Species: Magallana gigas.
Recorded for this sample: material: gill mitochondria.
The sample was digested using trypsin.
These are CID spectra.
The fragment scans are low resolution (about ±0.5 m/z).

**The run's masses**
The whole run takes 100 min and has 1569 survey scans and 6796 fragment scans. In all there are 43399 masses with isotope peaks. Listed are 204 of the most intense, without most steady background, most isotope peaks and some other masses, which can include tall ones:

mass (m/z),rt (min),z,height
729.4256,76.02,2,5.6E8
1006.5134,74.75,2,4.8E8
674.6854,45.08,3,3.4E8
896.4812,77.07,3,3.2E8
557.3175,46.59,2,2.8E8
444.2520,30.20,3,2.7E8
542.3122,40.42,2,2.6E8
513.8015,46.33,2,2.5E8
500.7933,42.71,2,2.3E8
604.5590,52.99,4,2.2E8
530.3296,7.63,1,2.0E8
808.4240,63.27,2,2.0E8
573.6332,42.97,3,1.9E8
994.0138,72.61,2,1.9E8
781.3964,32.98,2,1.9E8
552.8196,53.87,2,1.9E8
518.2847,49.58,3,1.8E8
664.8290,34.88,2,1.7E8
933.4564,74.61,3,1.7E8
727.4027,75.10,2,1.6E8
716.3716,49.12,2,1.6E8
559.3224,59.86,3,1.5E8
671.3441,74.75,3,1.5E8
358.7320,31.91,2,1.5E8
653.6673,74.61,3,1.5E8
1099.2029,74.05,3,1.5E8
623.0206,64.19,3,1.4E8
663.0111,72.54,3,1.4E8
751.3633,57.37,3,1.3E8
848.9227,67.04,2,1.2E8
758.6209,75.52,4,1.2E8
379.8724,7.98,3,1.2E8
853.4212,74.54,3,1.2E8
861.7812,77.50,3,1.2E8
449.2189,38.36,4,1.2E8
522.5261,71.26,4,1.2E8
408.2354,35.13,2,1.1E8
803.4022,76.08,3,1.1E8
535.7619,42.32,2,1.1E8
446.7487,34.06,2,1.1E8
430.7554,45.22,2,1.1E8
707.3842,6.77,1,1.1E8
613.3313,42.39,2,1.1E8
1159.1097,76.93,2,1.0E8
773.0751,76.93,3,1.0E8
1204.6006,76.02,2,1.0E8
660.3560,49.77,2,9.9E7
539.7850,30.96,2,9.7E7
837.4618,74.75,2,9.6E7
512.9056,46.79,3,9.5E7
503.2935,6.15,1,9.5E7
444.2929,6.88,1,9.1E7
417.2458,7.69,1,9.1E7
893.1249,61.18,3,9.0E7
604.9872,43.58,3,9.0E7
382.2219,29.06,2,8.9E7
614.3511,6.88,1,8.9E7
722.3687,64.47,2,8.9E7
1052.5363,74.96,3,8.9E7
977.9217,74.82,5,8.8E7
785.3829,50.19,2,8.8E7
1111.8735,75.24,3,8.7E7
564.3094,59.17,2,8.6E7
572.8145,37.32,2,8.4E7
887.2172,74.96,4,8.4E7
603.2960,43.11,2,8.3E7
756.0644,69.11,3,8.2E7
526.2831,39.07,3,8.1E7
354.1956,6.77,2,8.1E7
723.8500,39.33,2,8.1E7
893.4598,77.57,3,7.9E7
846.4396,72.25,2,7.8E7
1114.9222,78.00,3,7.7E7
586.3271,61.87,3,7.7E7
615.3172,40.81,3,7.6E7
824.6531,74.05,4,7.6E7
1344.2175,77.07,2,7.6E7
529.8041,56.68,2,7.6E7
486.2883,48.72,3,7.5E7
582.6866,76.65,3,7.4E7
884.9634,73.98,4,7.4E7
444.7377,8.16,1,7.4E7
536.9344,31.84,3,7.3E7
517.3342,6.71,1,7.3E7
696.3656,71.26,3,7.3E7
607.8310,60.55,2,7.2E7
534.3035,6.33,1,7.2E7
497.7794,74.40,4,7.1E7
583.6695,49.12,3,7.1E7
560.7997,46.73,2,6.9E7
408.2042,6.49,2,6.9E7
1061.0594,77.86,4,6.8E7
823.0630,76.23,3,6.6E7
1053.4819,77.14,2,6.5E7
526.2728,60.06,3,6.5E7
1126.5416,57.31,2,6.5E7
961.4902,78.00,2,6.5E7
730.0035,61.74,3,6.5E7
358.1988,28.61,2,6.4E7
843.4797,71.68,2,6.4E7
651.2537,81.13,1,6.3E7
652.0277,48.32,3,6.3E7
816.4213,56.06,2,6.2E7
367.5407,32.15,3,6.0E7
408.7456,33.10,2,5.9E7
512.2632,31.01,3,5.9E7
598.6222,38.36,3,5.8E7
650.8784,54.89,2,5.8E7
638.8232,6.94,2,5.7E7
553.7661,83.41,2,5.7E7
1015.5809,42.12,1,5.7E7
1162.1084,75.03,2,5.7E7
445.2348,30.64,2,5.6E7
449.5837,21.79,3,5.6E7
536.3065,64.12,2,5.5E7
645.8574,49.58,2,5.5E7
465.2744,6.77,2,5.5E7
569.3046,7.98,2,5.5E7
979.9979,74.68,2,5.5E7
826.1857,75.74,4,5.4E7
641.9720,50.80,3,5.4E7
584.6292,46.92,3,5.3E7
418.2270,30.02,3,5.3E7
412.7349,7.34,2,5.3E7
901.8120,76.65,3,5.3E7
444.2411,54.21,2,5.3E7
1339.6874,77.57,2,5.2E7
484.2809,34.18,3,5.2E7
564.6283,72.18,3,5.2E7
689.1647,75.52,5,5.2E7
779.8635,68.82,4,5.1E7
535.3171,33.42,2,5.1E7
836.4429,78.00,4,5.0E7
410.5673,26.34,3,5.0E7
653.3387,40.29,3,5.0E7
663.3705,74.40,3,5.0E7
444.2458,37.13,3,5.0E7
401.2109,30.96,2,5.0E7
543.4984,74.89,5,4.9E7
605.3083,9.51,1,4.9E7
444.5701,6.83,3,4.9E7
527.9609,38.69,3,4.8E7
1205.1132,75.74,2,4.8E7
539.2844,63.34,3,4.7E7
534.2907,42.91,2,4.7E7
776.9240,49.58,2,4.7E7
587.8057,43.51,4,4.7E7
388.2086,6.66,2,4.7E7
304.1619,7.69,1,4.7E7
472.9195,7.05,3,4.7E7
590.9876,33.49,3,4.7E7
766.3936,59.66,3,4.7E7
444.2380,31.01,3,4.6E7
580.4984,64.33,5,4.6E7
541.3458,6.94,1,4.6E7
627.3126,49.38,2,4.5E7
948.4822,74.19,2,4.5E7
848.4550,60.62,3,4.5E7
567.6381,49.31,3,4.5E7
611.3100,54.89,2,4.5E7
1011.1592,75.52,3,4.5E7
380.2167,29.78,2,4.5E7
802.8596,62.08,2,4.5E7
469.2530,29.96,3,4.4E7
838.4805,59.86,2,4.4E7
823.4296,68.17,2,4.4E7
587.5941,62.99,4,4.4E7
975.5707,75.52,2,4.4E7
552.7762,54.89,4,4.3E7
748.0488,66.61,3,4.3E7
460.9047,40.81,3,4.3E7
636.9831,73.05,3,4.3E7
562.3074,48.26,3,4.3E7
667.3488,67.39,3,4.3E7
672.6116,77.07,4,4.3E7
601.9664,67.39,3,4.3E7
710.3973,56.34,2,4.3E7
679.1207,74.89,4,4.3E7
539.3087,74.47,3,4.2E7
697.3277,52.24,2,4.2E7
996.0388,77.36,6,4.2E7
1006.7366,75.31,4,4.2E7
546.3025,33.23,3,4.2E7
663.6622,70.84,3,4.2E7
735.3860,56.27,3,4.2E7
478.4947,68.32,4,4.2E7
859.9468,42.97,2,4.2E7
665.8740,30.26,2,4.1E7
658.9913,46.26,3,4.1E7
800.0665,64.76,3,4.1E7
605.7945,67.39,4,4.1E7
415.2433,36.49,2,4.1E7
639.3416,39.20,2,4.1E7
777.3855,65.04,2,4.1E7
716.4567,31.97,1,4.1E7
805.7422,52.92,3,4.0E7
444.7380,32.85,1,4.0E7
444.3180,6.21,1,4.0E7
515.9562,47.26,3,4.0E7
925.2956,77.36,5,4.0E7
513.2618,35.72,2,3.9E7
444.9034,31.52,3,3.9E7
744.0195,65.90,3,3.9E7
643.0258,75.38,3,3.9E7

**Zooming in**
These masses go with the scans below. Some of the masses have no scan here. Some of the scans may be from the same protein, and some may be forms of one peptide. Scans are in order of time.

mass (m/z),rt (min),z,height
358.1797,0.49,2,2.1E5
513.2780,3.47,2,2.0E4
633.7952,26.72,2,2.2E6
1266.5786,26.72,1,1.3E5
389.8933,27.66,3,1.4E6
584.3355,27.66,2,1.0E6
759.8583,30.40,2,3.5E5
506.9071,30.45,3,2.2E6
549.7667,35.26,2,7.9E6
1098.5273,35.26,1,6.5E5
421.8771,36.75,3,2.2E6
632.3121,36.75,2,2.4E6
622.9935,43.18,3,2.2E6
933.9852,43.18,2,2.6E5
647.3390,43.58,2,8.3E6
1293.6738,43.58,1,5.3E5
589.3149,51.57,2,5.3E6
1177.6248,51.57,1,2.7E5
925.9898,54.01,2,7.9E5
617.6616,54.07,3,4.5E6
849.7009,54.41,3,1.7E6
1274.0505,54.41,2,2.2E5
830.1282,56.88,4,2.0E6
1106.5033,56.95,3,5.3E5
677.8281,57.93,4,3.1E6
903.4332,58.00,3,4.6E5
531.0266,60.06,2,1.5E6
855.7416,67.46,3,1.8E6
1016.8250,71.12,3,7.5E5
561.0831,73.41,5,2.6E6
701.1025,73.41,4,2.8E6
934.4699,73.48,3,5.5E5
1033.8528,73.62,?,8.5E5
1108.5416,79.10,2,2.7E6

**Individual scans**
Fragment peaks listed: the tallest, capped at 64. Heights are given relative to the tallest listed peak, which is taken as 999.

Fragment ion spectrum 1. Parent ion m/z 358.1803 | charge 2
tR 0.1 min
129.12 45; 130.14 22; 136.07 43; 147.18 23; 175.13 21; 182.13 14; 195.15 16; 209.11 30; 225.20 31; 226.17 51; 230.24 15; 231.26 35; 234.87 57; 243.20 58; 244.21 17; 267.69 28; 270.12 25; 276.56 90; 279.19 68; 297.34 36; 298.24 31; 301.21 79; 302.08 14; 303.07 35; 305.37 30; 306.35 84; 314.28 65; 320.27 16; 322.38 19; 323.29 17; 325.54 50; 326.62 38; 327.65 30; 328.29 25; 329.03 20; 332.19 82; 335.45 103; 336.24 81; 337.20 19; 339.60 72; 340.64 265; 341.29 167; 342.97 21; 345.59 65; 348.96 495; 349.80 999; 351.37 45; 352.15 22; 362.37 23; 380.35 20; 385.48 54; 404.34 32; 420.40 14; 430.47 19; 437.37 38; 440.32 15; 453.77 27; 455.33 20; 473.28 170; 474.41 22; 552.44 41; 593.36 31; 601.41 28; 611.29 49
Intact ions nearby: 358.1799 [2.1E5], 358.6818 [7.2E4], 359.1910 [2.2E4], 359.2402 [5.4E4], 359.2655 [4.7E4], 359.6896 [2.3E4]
ID: unknown

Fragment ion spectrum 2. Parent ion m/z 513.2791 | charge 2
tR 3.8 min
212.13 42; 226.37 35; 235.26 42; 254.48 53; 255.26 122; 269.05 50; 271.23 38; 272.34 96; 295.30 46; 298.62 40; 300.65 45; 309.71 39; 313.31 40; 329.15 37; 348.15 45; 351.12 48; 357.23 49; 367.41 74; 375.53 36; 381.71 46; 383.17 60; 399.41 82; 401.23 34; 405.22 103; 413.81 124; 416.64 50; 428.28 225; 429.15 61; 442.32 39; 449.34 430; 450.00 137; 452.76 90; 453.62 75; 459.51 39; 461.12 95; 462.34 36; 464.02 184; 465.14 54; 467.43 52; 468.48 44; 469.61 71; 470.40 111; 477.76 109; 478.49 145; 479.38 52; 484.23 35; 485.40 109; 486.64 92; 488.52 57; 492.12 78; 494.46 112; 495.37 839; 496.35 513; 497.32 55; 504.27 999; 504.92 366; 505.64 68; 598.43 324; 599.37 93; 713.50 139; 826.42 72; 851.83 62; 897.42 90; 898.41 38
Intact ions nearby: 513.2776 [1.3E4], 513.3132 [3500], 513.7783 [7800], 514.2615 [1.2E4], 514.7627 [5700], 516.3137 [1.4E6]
ID: KAIDHASQR (leaning, 70%)
Labelled peaks:
  295.30 b3-H2O
  313.31 b3
  413.81 y7++
  428.28 b4
  429.15 b4 iso1
  449.34 y8++
  461.12 y4
  504.27 precursor-H2O++
  598.43 y5
  599.37 y5 iso1
  713.50 y6
  826.42 y7
  897.42 y8
  898.41 y8 iso1

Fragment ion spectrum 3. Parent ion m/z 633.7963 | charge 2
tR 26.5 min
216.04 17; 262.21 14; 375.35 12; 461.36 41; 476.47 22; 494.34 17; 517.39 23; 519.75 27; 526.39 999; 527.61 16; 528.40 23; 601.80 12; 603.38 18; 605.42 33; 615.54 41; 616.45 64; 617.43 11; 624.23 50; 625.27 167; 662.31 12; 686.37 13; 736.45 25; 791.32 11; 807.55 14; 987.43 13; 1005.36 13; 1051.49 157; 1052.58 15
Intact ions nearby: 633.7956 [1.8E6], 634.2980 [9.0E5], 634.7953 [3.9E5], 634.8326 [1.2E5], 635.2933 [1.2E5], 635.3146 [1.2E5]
ID: TNPM(ox)AMETISR (confident, 98%)
Labelled peaks:
  262.21 y2
  476.47 y4
  517.39 y9-H2O++
  526.39 y9++
  605.42 y5
  662.31 b6
  736.45 y6
  1051.49 y9
  1052.58 y9 iso1

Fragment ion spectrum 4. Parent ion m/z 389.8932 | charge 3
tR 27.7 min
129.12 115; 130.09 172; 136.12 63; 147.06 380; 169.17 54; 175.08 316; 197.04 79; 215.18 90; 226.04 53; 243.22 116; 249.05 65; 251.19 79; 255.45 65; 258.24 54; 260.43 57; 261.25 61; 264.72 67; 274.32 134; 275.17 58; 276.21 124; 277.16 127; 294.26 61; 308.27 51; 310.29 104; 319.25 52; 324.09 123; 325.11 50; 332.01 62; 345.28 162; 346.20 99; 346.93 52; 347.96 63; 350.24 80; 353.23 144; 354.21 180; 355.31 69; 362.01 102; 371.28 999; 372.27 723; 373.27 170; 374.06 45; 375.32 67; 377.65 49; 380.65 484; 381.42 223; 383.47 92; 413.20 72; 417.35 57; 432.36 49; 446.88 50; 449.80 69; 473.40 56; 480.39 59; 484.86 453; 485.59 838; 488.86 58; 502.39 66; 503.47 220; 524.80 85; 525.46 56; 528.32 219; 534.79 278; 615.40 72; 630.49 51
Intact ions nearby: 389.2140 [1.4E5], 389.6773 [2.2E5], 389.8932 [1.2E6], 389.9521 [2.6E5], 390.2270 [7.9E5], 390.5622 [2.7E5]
ID: EYHIPRPKK (fairly confident, 95%)
Labelled peaks:
  129.12 y1-H2O
  130.09 y1-NH3
  136.12 immonium Y
  147.06 y1
  354.21 y3-H2O
  528.32 y4

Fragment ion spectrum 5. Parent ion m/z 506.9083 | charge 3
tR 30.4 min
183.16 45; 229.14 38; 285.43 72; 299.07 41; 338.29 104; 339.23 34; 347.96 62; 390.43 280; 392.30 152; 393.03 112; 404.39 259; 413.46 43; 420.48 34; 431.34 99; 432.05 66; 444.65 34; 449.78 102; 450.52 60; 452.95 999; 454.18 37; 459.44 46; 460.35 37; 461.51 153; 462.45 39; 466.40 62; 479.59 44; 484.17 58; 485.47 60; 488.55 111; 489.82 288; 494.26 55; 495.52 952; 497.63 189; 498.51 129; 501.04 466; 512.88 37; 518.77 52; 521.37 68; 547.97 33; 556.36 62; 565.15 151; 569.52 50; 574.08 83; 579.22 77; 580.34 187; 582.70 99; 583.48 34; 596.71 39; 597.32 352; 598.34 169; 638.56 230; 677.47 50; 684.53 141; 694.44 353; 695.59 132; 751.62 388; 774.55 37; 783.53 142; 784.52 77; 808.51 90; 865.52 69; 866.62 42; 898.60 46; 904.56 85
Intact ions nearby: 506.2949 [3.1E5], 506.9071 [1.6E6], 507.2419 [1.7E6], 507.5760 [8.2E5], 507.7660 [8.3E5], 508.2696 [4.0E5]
ID: QDFSHPINNQYR (confident, 99%)
Labelled peaks:
  338.29 y2
  404.39 y6++ or b7-H2O++
  413.46 b7++
  452.95 y7++
  461.51 b8-H2O++
  466.40 y3
  501.04 precursor-H2O+++
  521.37 y8++
  565.15 y9++
  580.34 y4
  597.32 b5-H2O
  638.56 y10++
  694.44 y5
  695.59 y5 iso1
  904.56 y7

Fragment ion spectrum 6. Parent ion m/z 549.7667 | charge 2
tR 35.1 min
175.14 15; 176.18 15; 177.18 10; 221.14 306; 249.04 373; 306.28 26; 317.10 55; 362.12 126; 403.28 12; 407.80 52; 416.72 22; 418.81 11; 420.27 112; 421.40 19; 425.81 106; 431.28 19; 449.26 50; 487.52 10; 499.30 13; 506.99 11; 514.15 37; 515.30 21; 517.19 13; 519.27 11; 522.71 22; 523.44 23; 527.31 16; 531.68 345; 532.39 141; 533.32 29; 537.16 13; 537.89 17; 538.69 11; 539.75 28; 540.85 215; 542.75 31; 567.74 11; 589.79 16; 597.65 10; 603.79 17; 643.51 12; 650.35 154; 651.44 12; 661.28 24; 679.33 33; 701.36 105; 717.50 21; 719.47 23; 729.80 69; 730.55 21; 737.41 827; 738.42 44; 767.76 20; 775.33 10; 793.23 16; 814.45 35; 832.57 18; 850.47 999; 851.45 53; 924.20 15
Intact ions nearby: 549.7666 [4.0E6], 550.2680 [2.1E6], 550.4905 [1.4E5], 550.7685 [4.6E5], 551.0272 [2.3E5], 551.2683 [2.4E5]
ID: TFISTENMR (confident, 99%)
Labelled peaks:
  221.14 a2
  249.04 b2
  306.28 y2
  362.12 b3
  416.72 y7-H2O++
  420.27 y3
  421.40 y3 iso1
  425.81 y7++
  449.26 b4
  532.39 b5-H2O
  540.85 precursor-H2O++
  650.35 y5
  651.44 y5 iso1
  661.28 b6-H2O
  679.33 b6
  719.47 y6-H2O
  737.41 y6
  738.42 y6 iso1
  850.47 y7
  851.45 y7 iso1

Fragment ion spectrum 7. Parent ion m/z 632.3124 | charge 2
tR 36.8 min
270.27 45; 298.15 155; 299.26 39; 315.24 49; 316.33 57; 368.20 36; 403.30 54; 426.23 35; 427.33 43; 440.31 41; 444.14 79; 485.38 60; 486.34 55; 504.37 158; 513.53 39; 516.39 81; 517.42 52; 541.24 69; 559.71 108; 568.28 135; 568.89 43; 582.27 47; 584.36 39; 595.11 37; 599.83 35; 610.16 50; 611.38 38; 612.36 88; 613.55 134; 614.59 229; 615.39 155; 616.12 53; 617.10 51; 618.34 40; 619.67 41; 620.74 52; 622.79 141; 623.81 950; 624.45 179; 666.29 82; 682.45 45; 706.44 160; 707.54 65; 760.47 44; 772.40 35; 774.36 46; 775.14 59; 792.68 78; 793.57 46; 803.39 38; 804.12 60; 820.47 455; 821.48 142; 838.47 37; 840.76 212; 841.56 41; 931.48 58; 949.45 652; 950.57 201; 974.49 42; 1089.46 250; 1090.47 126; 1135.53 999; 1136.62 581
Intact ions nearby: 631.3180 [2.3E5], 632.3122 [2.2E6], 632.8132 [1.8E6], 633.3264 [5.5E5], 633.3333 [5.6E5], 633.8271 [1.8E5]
ID: KWENAMTLDR (confident, 99%)
Labelled peaks:
  298.15 b2-NH3
  315.24 b2
  403.30 y3
  426.23 b3-H2O
  427.33 b3-NH3
  444.14 b3
  504.37 y4
  541.24 b4-NH3
  568.28 y9++
  612.36 b5-NH3
  706.44 y6
  707.54 y6 iso1
  760.47 b6
  803.39 y7-NH3
  820.47 y7
  821.48 y7 iso1
  931.48 y8-H2O
  949.45 y8
  950.57 y8 iso1
  974.49 b8
  1089.46 b9
  1090.47 b9 iso1
  1135.53 y9
  1136.62 y9 iso1

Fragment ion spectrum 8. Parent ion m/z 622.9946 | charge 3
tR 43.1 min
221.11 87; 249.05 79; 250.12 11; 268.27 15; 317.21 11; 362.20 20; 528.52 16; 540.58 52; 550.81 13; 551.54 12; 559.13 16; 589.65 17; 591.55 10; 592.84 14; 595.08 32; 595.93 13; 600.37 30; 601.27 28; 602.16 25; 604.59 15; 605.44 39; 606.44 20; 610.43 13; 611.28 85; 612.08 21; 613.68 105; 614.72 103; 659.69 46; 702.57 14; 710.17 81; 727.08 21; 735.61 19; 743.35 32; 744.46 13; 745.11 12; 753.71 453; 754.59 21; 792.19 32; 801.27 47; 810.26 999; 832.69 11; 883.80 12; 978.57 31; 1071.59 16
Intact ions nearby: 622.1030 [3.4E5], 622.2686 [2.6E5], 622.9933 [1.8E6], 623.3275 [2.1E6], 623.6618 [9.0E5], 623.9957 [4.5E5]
Compared with scan 6, the neutral mass is about 768.44 Da heavier. Recurring here: scan 6's b2 and b3. Moved by the same mass, divided by the ion's charge: that scan's y7++ to 810.26 (y14++ here).
ID: TFISTENM(ox)RDTIPVVK (fairly confident, 90%)
Labelled peaks:
  221.11 a2
  249.05 b2
  362.20 b3
  595.08 y10++
  659.69 y11++
  710.17 y12++
  753.71 y13++
  810.26 y14++

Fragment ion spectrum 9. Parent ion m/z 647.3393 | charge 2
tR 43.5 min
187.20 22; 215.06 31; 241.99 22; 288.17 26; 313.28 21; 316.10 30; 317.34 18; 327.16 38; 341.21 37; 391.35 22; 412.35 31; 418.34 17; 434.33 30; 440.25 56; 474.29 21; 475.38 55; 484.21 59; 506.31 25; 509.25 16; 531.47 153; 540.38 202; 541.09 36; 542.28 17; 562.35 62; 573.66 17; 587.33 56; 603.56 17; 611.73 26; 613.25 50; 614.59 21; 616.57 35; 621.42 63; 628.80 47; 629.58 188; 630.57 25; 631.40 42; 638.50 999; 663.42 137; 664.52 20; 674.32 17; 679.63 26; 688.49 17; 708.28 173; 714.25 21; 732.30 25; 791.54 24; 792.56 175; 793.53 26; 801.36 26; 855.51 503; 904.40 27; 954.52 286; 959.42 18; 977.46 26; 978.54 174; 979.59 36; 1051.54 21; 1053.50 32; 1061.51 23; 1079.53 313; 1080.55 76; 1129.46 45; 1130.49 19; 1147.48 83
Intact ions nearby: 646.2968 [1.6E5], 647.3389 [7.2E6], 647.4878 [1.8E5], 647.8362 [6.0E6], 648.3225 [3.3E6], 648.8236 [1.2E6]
ID: TLTWETSGTGIK (confident, 99%)
Labelled peaks:
  187.20 a2
  215.06 b2
  288.17 a3
  316.10 b3
  418.34 y4
  474.29 a4
  475.38 y5
  484.21 b4-H2O
  531.47 y10-H2O++
  540.38 y10++
  562.35 y6
  613.25 b5-H2O
  631.40 b5
  638.50 precursor-H2O++
  663.42 y7
  664.52 y7 iso1
  732.30 b6
  792.56 y8
  793.53 y8 iso1
  801.36 b7-H2O
  977.46 b9
  978.54 y9
  979.59 y9 iso1
  1061.51 y10-H2O
  1079.53 y10
  1080.55 y10 iso1
  1147.48 b11

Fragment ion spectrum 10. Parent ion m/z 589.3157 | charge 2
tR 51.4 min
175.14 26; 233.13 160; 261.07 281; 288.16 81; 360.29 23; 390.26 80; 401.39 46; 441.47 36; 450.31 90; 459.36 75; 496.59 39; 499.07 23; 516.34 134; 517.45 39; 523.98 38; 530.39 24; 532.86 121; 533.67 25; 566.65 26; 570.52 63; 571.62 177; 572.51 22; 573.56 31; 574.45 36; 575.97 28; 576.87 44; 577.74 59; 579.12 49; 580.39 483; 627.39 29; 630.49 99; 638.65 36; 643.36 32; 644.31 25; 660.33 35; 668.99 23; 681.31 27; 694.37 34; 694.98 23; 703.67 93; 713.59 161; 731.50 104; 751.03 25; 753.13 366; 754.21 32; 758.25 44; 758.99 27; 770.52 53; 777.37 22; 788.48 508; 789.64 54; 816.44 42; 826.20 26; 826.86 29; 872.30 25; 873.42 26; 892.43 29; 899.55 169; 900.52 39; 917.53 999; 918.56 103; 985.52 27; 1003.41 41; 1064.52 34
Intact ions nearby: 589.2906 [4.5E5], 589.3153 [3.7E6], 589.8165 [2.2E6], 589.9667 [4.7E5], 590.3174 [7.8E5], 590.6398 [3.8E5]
ID: IFEGTNDILR (confident, 99%)
Labelled peaks:
  175.14 y1
  233.13 a2
  261.07 b2
  288.16 y2
  390.26 b3
  401.39 y3
  450.31 y8-H2O++
  459.36 y8++
  516.34 y4
  517.45 y4 iso1
  530.39 b5-H2O
  532.86 y9++
  580.39 precursor-H2O++
  630.49 y5
  731.50 y6
  770.52 y7-H2O
  777.37 b7
  788.48 y7
  789.64 y7 iso1
  873.42 b8-NH3
  899.55 y8-H2O
  917.53 y8
  918.56 y8 iso1
  985.52 b9-H2O
  1064.52 y9

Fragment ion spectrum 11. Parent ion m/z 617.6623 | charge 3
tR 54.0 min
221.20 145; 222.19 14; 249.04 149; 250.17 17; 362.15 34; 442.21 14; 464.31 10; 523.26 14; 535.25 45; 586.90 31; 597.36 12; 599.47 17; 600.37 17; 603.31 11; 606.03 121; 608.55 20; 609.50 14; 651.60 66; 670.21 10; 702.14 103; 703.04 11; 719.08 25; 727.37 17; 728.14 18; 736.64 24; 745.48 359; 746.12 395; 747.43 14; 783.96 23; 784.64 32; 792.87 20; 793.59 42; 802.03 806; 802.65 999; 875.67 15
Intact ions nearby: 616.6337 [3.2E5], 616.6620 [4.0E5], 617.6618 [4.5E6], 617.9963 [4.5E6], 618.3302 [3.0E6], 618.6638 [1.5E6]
Against scan 8, this peptide measures about 16.00 Da lighter. The peaks in common include scan 8's b2 and b3. Shifted by that mass, divided by the ion's charge: scan 8's y10++ to 586.90, y11++ to 651.60, y12++ to 702.14, y13++ to 745.48, y14++ to 802.03.
ID: TFISTENMRDTIPVVK (confident, 99%)
Labelled peaks:
  221.20 a2
  249.04 b2
  362.15 b3
  535.25 y14+++
  586.90 y10++
  651.60 y11++
  702.14 y12++
  745.48 y13++
  792.87 y14-H2O++
  802.03 y14++

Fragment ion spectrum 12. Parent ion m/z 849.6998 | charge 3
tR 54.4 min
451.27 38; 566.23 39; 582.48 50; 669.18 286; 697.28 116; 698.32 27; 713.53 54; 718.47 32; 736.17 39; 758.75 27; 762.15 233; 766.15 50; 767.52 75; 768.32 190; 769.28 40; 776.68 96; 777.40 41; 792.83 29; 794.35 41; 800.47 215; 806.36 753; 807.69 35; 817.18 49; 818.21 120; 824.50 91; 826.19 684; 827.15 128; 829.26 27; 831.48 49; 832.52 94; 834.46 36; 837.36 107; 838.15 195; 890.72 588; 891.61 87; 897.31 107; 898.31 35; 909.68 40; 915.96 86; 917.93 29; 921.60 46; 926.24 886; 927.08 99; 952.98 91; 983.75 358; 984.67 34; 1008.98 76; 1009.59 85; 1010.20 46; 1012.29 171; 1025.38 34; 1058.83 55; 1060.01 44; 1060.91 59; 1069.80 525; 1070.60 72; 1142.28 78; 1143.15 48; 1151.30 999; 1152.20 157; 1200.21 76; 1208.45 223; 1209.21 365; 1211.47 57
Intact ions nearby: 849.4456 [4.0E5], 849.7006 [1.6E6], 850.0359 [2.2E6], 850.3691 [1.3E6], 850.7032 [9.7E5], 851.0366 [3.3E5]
ID: GPYREDNNAYRWQEAN(deam)GDYDL (fairly confident, 95%)
Labelled peaks:
  669.18 b11++ or b17-H2O+++
  697.28 y6
  698.32 y6 iso1
  718.47 b6
  762.15 b12++
  768.32 y7
  769.28 y7 iso1
  806.36 b20+++
  826.19 b13++
  832.52 b7
  890.72 b14++
  897.31 y8
  898.31 y8 iso1
  926.24 b15++
  983.75 b16++
  1012.29 b17++
  1025.38 y9
  1069.80 b18++
  1151.30 b19++
  1208.45 b20++
  1211.47 y10

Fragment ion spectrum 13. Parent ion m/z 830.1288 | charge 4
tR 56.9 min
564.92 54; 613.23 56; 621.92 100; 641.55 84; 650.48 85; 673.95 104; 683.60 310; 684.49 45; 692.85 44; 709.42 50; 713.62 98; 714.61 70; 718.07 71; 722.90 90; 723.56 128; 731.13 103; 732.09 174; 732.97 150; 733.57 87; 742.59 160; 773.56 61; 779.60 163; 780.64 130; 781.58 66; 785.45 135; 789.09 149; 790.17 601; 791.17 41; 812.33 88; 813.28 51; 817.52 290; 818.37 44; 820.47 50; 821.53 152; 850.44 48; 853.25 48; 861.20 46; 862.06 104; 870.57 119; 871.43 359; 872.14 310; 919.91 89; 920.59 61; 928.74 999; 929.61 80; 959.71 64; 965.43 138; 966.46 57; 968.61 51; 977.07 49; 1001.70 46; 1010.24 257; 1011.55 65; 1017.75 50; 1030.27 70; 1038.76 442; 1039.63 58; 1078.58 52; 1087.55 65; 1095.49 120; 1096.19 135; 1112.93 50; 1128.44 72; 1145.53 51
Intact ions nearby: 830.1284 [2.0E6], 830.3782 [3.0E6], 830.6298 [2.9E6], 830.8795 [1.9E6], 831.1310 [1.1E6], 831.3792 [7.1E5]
ID: YSQKDDLDYNGYNYNVPLQMYDNNSKR (confident, 99%)
Labelled peaks:
  621.92 b5
  779.60 b13-H2O++
  790.17 y13++
  871.43 y14++
  928.74 y15++
  1010.24 y16++ or y8-NH3
  1038.76 y17++
  1095.49 y18++

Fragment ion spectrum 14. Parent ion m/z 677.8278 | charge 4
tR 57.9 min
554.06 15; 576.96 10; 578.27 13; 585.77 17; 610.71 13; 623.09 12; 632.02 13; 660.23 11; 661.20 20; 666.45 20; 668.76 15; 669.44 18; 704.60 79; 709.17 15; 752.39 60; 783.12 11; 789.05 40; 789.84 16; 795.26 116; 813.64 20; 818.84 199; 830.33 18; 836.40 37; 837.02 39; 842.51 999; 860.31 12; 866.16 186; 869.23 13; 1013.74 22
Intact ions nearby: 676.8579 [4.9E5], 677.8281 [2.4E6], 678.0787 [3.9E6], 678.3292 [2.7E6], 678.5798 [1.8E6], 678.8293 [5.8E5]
ID: LAAAQEEIEKSMSTLNEKENEMGR (confident, 99%)
Labelled peaks:
  704.60 y12++
  813.64 y14++
  818.84 y21+++
  842.51 y22+++
  866.16 y23+++

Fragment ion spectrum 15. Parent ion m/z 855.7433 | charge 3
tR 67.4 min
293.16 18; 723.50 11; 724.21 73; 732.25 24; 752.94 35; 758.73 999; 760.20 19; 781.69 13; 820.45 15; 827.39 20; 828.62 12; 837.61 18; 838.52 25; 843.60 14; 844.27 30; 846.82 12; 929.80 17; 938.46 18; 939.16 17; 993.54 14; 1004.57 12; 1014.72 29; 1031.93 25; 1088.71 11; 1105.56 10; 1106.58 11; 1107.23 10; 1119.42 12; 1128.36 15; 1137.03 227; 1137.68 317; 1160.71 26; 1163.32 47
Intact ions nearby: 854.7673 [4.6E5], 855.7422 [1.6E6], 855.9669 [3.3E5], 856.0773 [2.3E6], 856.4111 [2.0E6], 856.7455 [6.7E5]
ID: YEPNWNSIDSRPLPAWYDDVK (confident, 99%)
Labelled peaks:
  724.21 y12++
  758.73 y19+++
  1031.93 y17++
  1137.03 y19++
  1160.71 b19++

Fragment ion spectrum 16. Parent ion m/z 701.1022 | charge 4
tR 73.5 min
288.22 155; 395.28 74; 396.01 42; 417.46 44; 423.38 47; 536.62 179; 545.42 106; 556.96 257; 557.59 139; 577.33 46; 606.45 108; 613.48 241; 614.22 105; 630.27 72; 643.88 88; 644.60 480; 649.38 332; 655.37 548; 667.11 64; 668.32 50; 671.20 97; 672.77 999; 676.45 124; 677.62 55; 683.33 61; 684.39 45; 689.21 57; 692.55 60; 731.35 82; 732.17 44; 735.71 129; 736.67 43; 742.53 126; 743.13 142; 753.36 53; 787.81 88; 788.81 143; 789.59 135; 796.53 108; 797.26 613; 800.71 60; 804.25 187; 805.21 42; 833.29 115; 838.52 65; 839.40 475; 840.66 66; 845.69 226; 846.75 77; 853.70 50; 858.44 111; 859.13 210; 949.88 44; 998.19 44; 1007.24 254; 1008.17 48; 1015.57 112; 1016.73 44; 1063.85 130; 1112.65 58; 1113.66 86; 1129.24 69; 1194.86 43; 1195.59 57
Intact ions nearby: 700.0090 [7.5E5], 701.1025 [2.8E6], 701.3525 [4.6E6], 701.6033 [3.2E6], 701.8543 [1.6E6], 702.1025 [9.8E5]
ID: DIGKYFDEQVHEDLPPEIMKELR (confident, 99%)
Labelled peaks:
  288.22 y2
  395.28 y6++
  536.62 y13+++
  545.42 y4
  556.96 y9++
  577.33 b5
  613.48 y10++
  655.37 y16+++
  671.20 y11++
  676.45 y5
  677.62 y5 iso1
  731.35 b12++
  735.71 y12++
  742.53 y18+++
  788.81 b13++
  804.25 y13++
  839.40 b7
  845.69 b14++
  853.70 y14++
  858.44 y21+++
  1007.24 b17++
  1015.57 y8
  1016.73 y8 iso1
  1063.85 b18++
  1112.65 y9
  1129.24 b19++
  1194.86 y19++
  1195.59 b10

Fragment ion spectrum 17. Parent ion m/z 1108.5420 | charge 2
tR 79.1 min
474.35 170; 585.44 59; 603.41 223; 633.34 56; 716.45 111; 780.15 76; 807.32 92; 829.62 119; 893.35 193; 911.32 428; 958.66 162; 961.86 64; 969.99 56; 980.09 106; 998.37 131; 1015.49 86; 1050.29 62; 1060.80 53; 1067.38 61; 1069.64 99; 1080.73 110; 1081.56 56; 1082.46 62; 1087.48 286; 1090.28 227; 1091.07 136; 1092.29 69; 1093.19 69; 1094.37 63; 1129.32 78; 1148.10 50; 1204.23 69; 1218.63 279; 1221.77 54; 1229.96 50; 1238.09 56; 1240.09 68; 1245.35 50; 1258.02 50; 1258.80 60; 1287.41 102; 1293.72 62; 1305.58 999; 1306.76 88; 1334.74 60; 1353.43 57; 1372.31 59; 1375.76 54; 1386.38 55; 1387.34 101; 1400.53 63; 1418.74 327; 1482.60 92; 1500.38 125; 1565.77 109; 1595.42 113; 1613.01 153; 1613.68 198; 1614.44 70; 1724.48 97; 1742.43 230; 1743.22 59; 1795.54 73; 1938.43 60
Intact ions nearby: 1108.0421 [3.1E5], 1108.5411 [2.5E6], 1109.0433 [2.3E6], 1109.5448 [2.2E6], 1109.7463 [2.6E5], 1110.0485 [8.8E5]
ID: DASFDDFLSMEELLETLLK (leaning, 75%); DASFDDFLSMEELIETLLK (doubtful, 25%)
Labelled peaks, taking the likeliest candidate:
  474.35 y4
  585.44 y5-H2O
  603.41 y5
  633.34 b6-H2O
  716.45 y6
  780.15 b7-H2O
  829.62 y7
  893.35 b8-H2O
  911.32 b8
  958.66 y8
  998.37 b9
  1015.49 y17++
  1069.64 y9-H2O
  1087.48 y9
  1129.32 b10
  1218.63 y10
  1305.58 y11
  1306.76 y11 iso1
  1387.34 b12
  1418.74 y12
  1482.60 b13-H2O
  1500.38 b13
  1565.77 y13
  1613.68 b14

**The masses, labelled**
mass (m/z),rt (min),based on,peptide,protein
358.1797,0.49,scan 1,no label,-
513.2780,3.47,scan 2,KAIDHASQR (uncertain),"Very long-chain specific acyl-CoA dehydrogenase, mitochondrial (A0A8W8IL55), if the peptide is right"
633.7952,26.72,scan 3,TNPM(ox)AMETISR,phosphoenolpyruvate carboxykinase (GTP) (A0A8W8KGD5)
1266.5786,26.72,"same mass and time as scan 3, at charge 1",TNPM(ox)AMETISR,phosphoenolpyruvate carboxykinase (GTP) (A0A8W8KGD5)
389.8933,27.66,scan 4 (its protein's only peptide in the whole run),EYHIPRPKK,Ubiquinol-cytochrome c chaperone domain-containing protein (A0A8W8NVN5) (rests on one peptide)
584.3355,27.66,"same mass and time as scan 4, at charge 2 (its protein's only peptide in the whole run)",EYHIPRPKK,Ubiquinol-cytochrome c chaperone domain-containing protein (A0A8W8NVN5) (rests on one peptide)
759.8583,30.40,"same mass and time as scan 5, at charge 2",QDFSHPINNQYR,Syntaxin-binding protein 1 (A0A8W8LH53)
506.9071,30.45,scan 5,QDFSHPINNQYR,Syntaxin-binding protein 1 (A0A8W8LH53)
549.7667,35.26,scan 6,TFISTENMR,phosphoenolpyruvate carboxykinase (GTP) (A0A8W8KGD5)
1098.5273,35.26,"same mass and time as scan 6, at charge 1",TFISTENMR,phosphoenolpyruvate carboxykinase (GTP) (A0A8W8KGD5)
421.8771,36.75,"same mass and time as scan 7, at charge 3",KWENAMTLDR,alpha-L-fucosidase (K1QWY9)
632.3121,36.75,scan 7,KWENAMTLDR,alpha-L-fucosidase (K1QWY9)
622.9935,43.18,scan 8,TFISTENM(ox)RDTIPVVK,phosphoenolpyruvate carboxykinase (GTP) (A0A8W8KGD5)
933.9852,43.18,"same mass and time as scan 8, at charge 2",TFISTENM(ox)RDTIPVVK,phosphoenolpyruvate carboxykinase (GTP) (A0A8W8KGD5)
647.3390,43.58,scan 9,TLTWETSGTGIK,alpha-L-fucosidase (K1QWY9)
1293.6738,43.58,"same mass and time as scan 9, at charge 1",TLTWETSGTGIK,alpha-L-fucosidase (K1QWY9)
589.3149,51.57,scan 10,IFEGTNDILR,"Very long-chain specific acyl-CoA dehydrogenase, mitochondrial (A0A8W8IL55)"
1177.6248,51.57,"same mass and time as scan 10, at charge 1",IFEGTNDILR,"Very long-chain specific acyl-CoA dehydrogenase, mitochondrial (A0A8W8IL55)"
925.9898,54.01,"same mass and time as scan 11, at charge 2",TFISTENMRDTIPVVK,phosphoenolpyruvate carboxykinase (GTP) (A0A8W8KGD5)
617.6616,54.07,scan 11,TFISTENMRDTIPVVK,phosphoenolpyruvate carboxykinase (GTP) (A0A8W8KGD5)
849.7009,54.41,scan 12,GPYREDNNAYRWQEAN(deam)GDYDL,EGF-like domain-containing protein (A0A8W8JQE5)
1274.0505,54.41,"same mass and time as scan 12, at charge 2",GPYREDNNAYRWQEAN(deam)GDYDL,EGF-like domain-containing protein (A0A8W8JQE5)
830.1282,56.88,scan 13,YSQKDDLDYNGYNYNVPLQMYDNNSKR,EGF-like domain-containing protein (A0A8W8JQE5)
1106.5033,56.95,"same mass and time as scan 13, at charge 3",YSQKDDLDYNGYNYNVPLQMYDNNSKR,EGF-like domain-containing protein (A0A8W8JQE5)
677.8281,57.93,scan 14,LAAAQEEIEKSMSTLNEKENEMGR,Radixin (K1PUJ1)
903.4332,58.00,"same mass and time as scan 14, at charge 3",LAAAQEEIEKSMSTLNEKENEMGR,Radixin (K1PUJ1)
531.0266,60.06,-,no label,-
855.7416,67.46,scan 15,YEPNWNSIDSRPLPAWYDDVK,a variant or close relative of alpha-L-fucosidase (K1QWY9)
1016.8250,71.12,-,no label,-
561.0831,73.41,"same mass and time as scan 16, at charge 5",DIGKYFDEQVHEDLPPEIMKELR,phosphoenolpyruvate carboxykinase (GTP) (A0A8W8KGD5)
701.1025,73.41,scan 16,DIGKYFDEQVHEDLPPEIMKELR,phosphoenolpyruvate carboxykinase (GTP) (A0A8W8KGD5)
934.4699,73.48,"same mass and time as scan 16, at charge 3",DIGKYFDEQVHEDLPPEIMKELR,phosphoenolpyruvate carboxykinase (GTP) (A0A8W8KGD5)
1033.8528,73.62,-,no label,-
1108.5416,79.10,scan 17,DASFDDFLSMEELLETLLK (I or L uncertain),alpha-L-fucosidase (K1QWY9)

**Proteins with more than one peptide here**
- Scans 3, 6, 8, 11 and 16: 4 peptides of phosphoenolpyruvate carboxykinase (GTP) (A0A8W8KGD5, Magallana gigas). These scans cover residues 127-142, 379-389 and 629-651 of its 660 residues.
- Scans 7, 9, 15 and 17: 4 peptides of alpha-L-fucosidase (CGI_10023342, K1QWY9, Magallana gigas) or of its close relatives.
- Scans 12 and 13: 2 peptides of EGF-like domain-containing protein (A0A8W8JQE5, Magallana gigas). These scans cover residues 1188-1214 and 1241-1261 of its 1261 residues.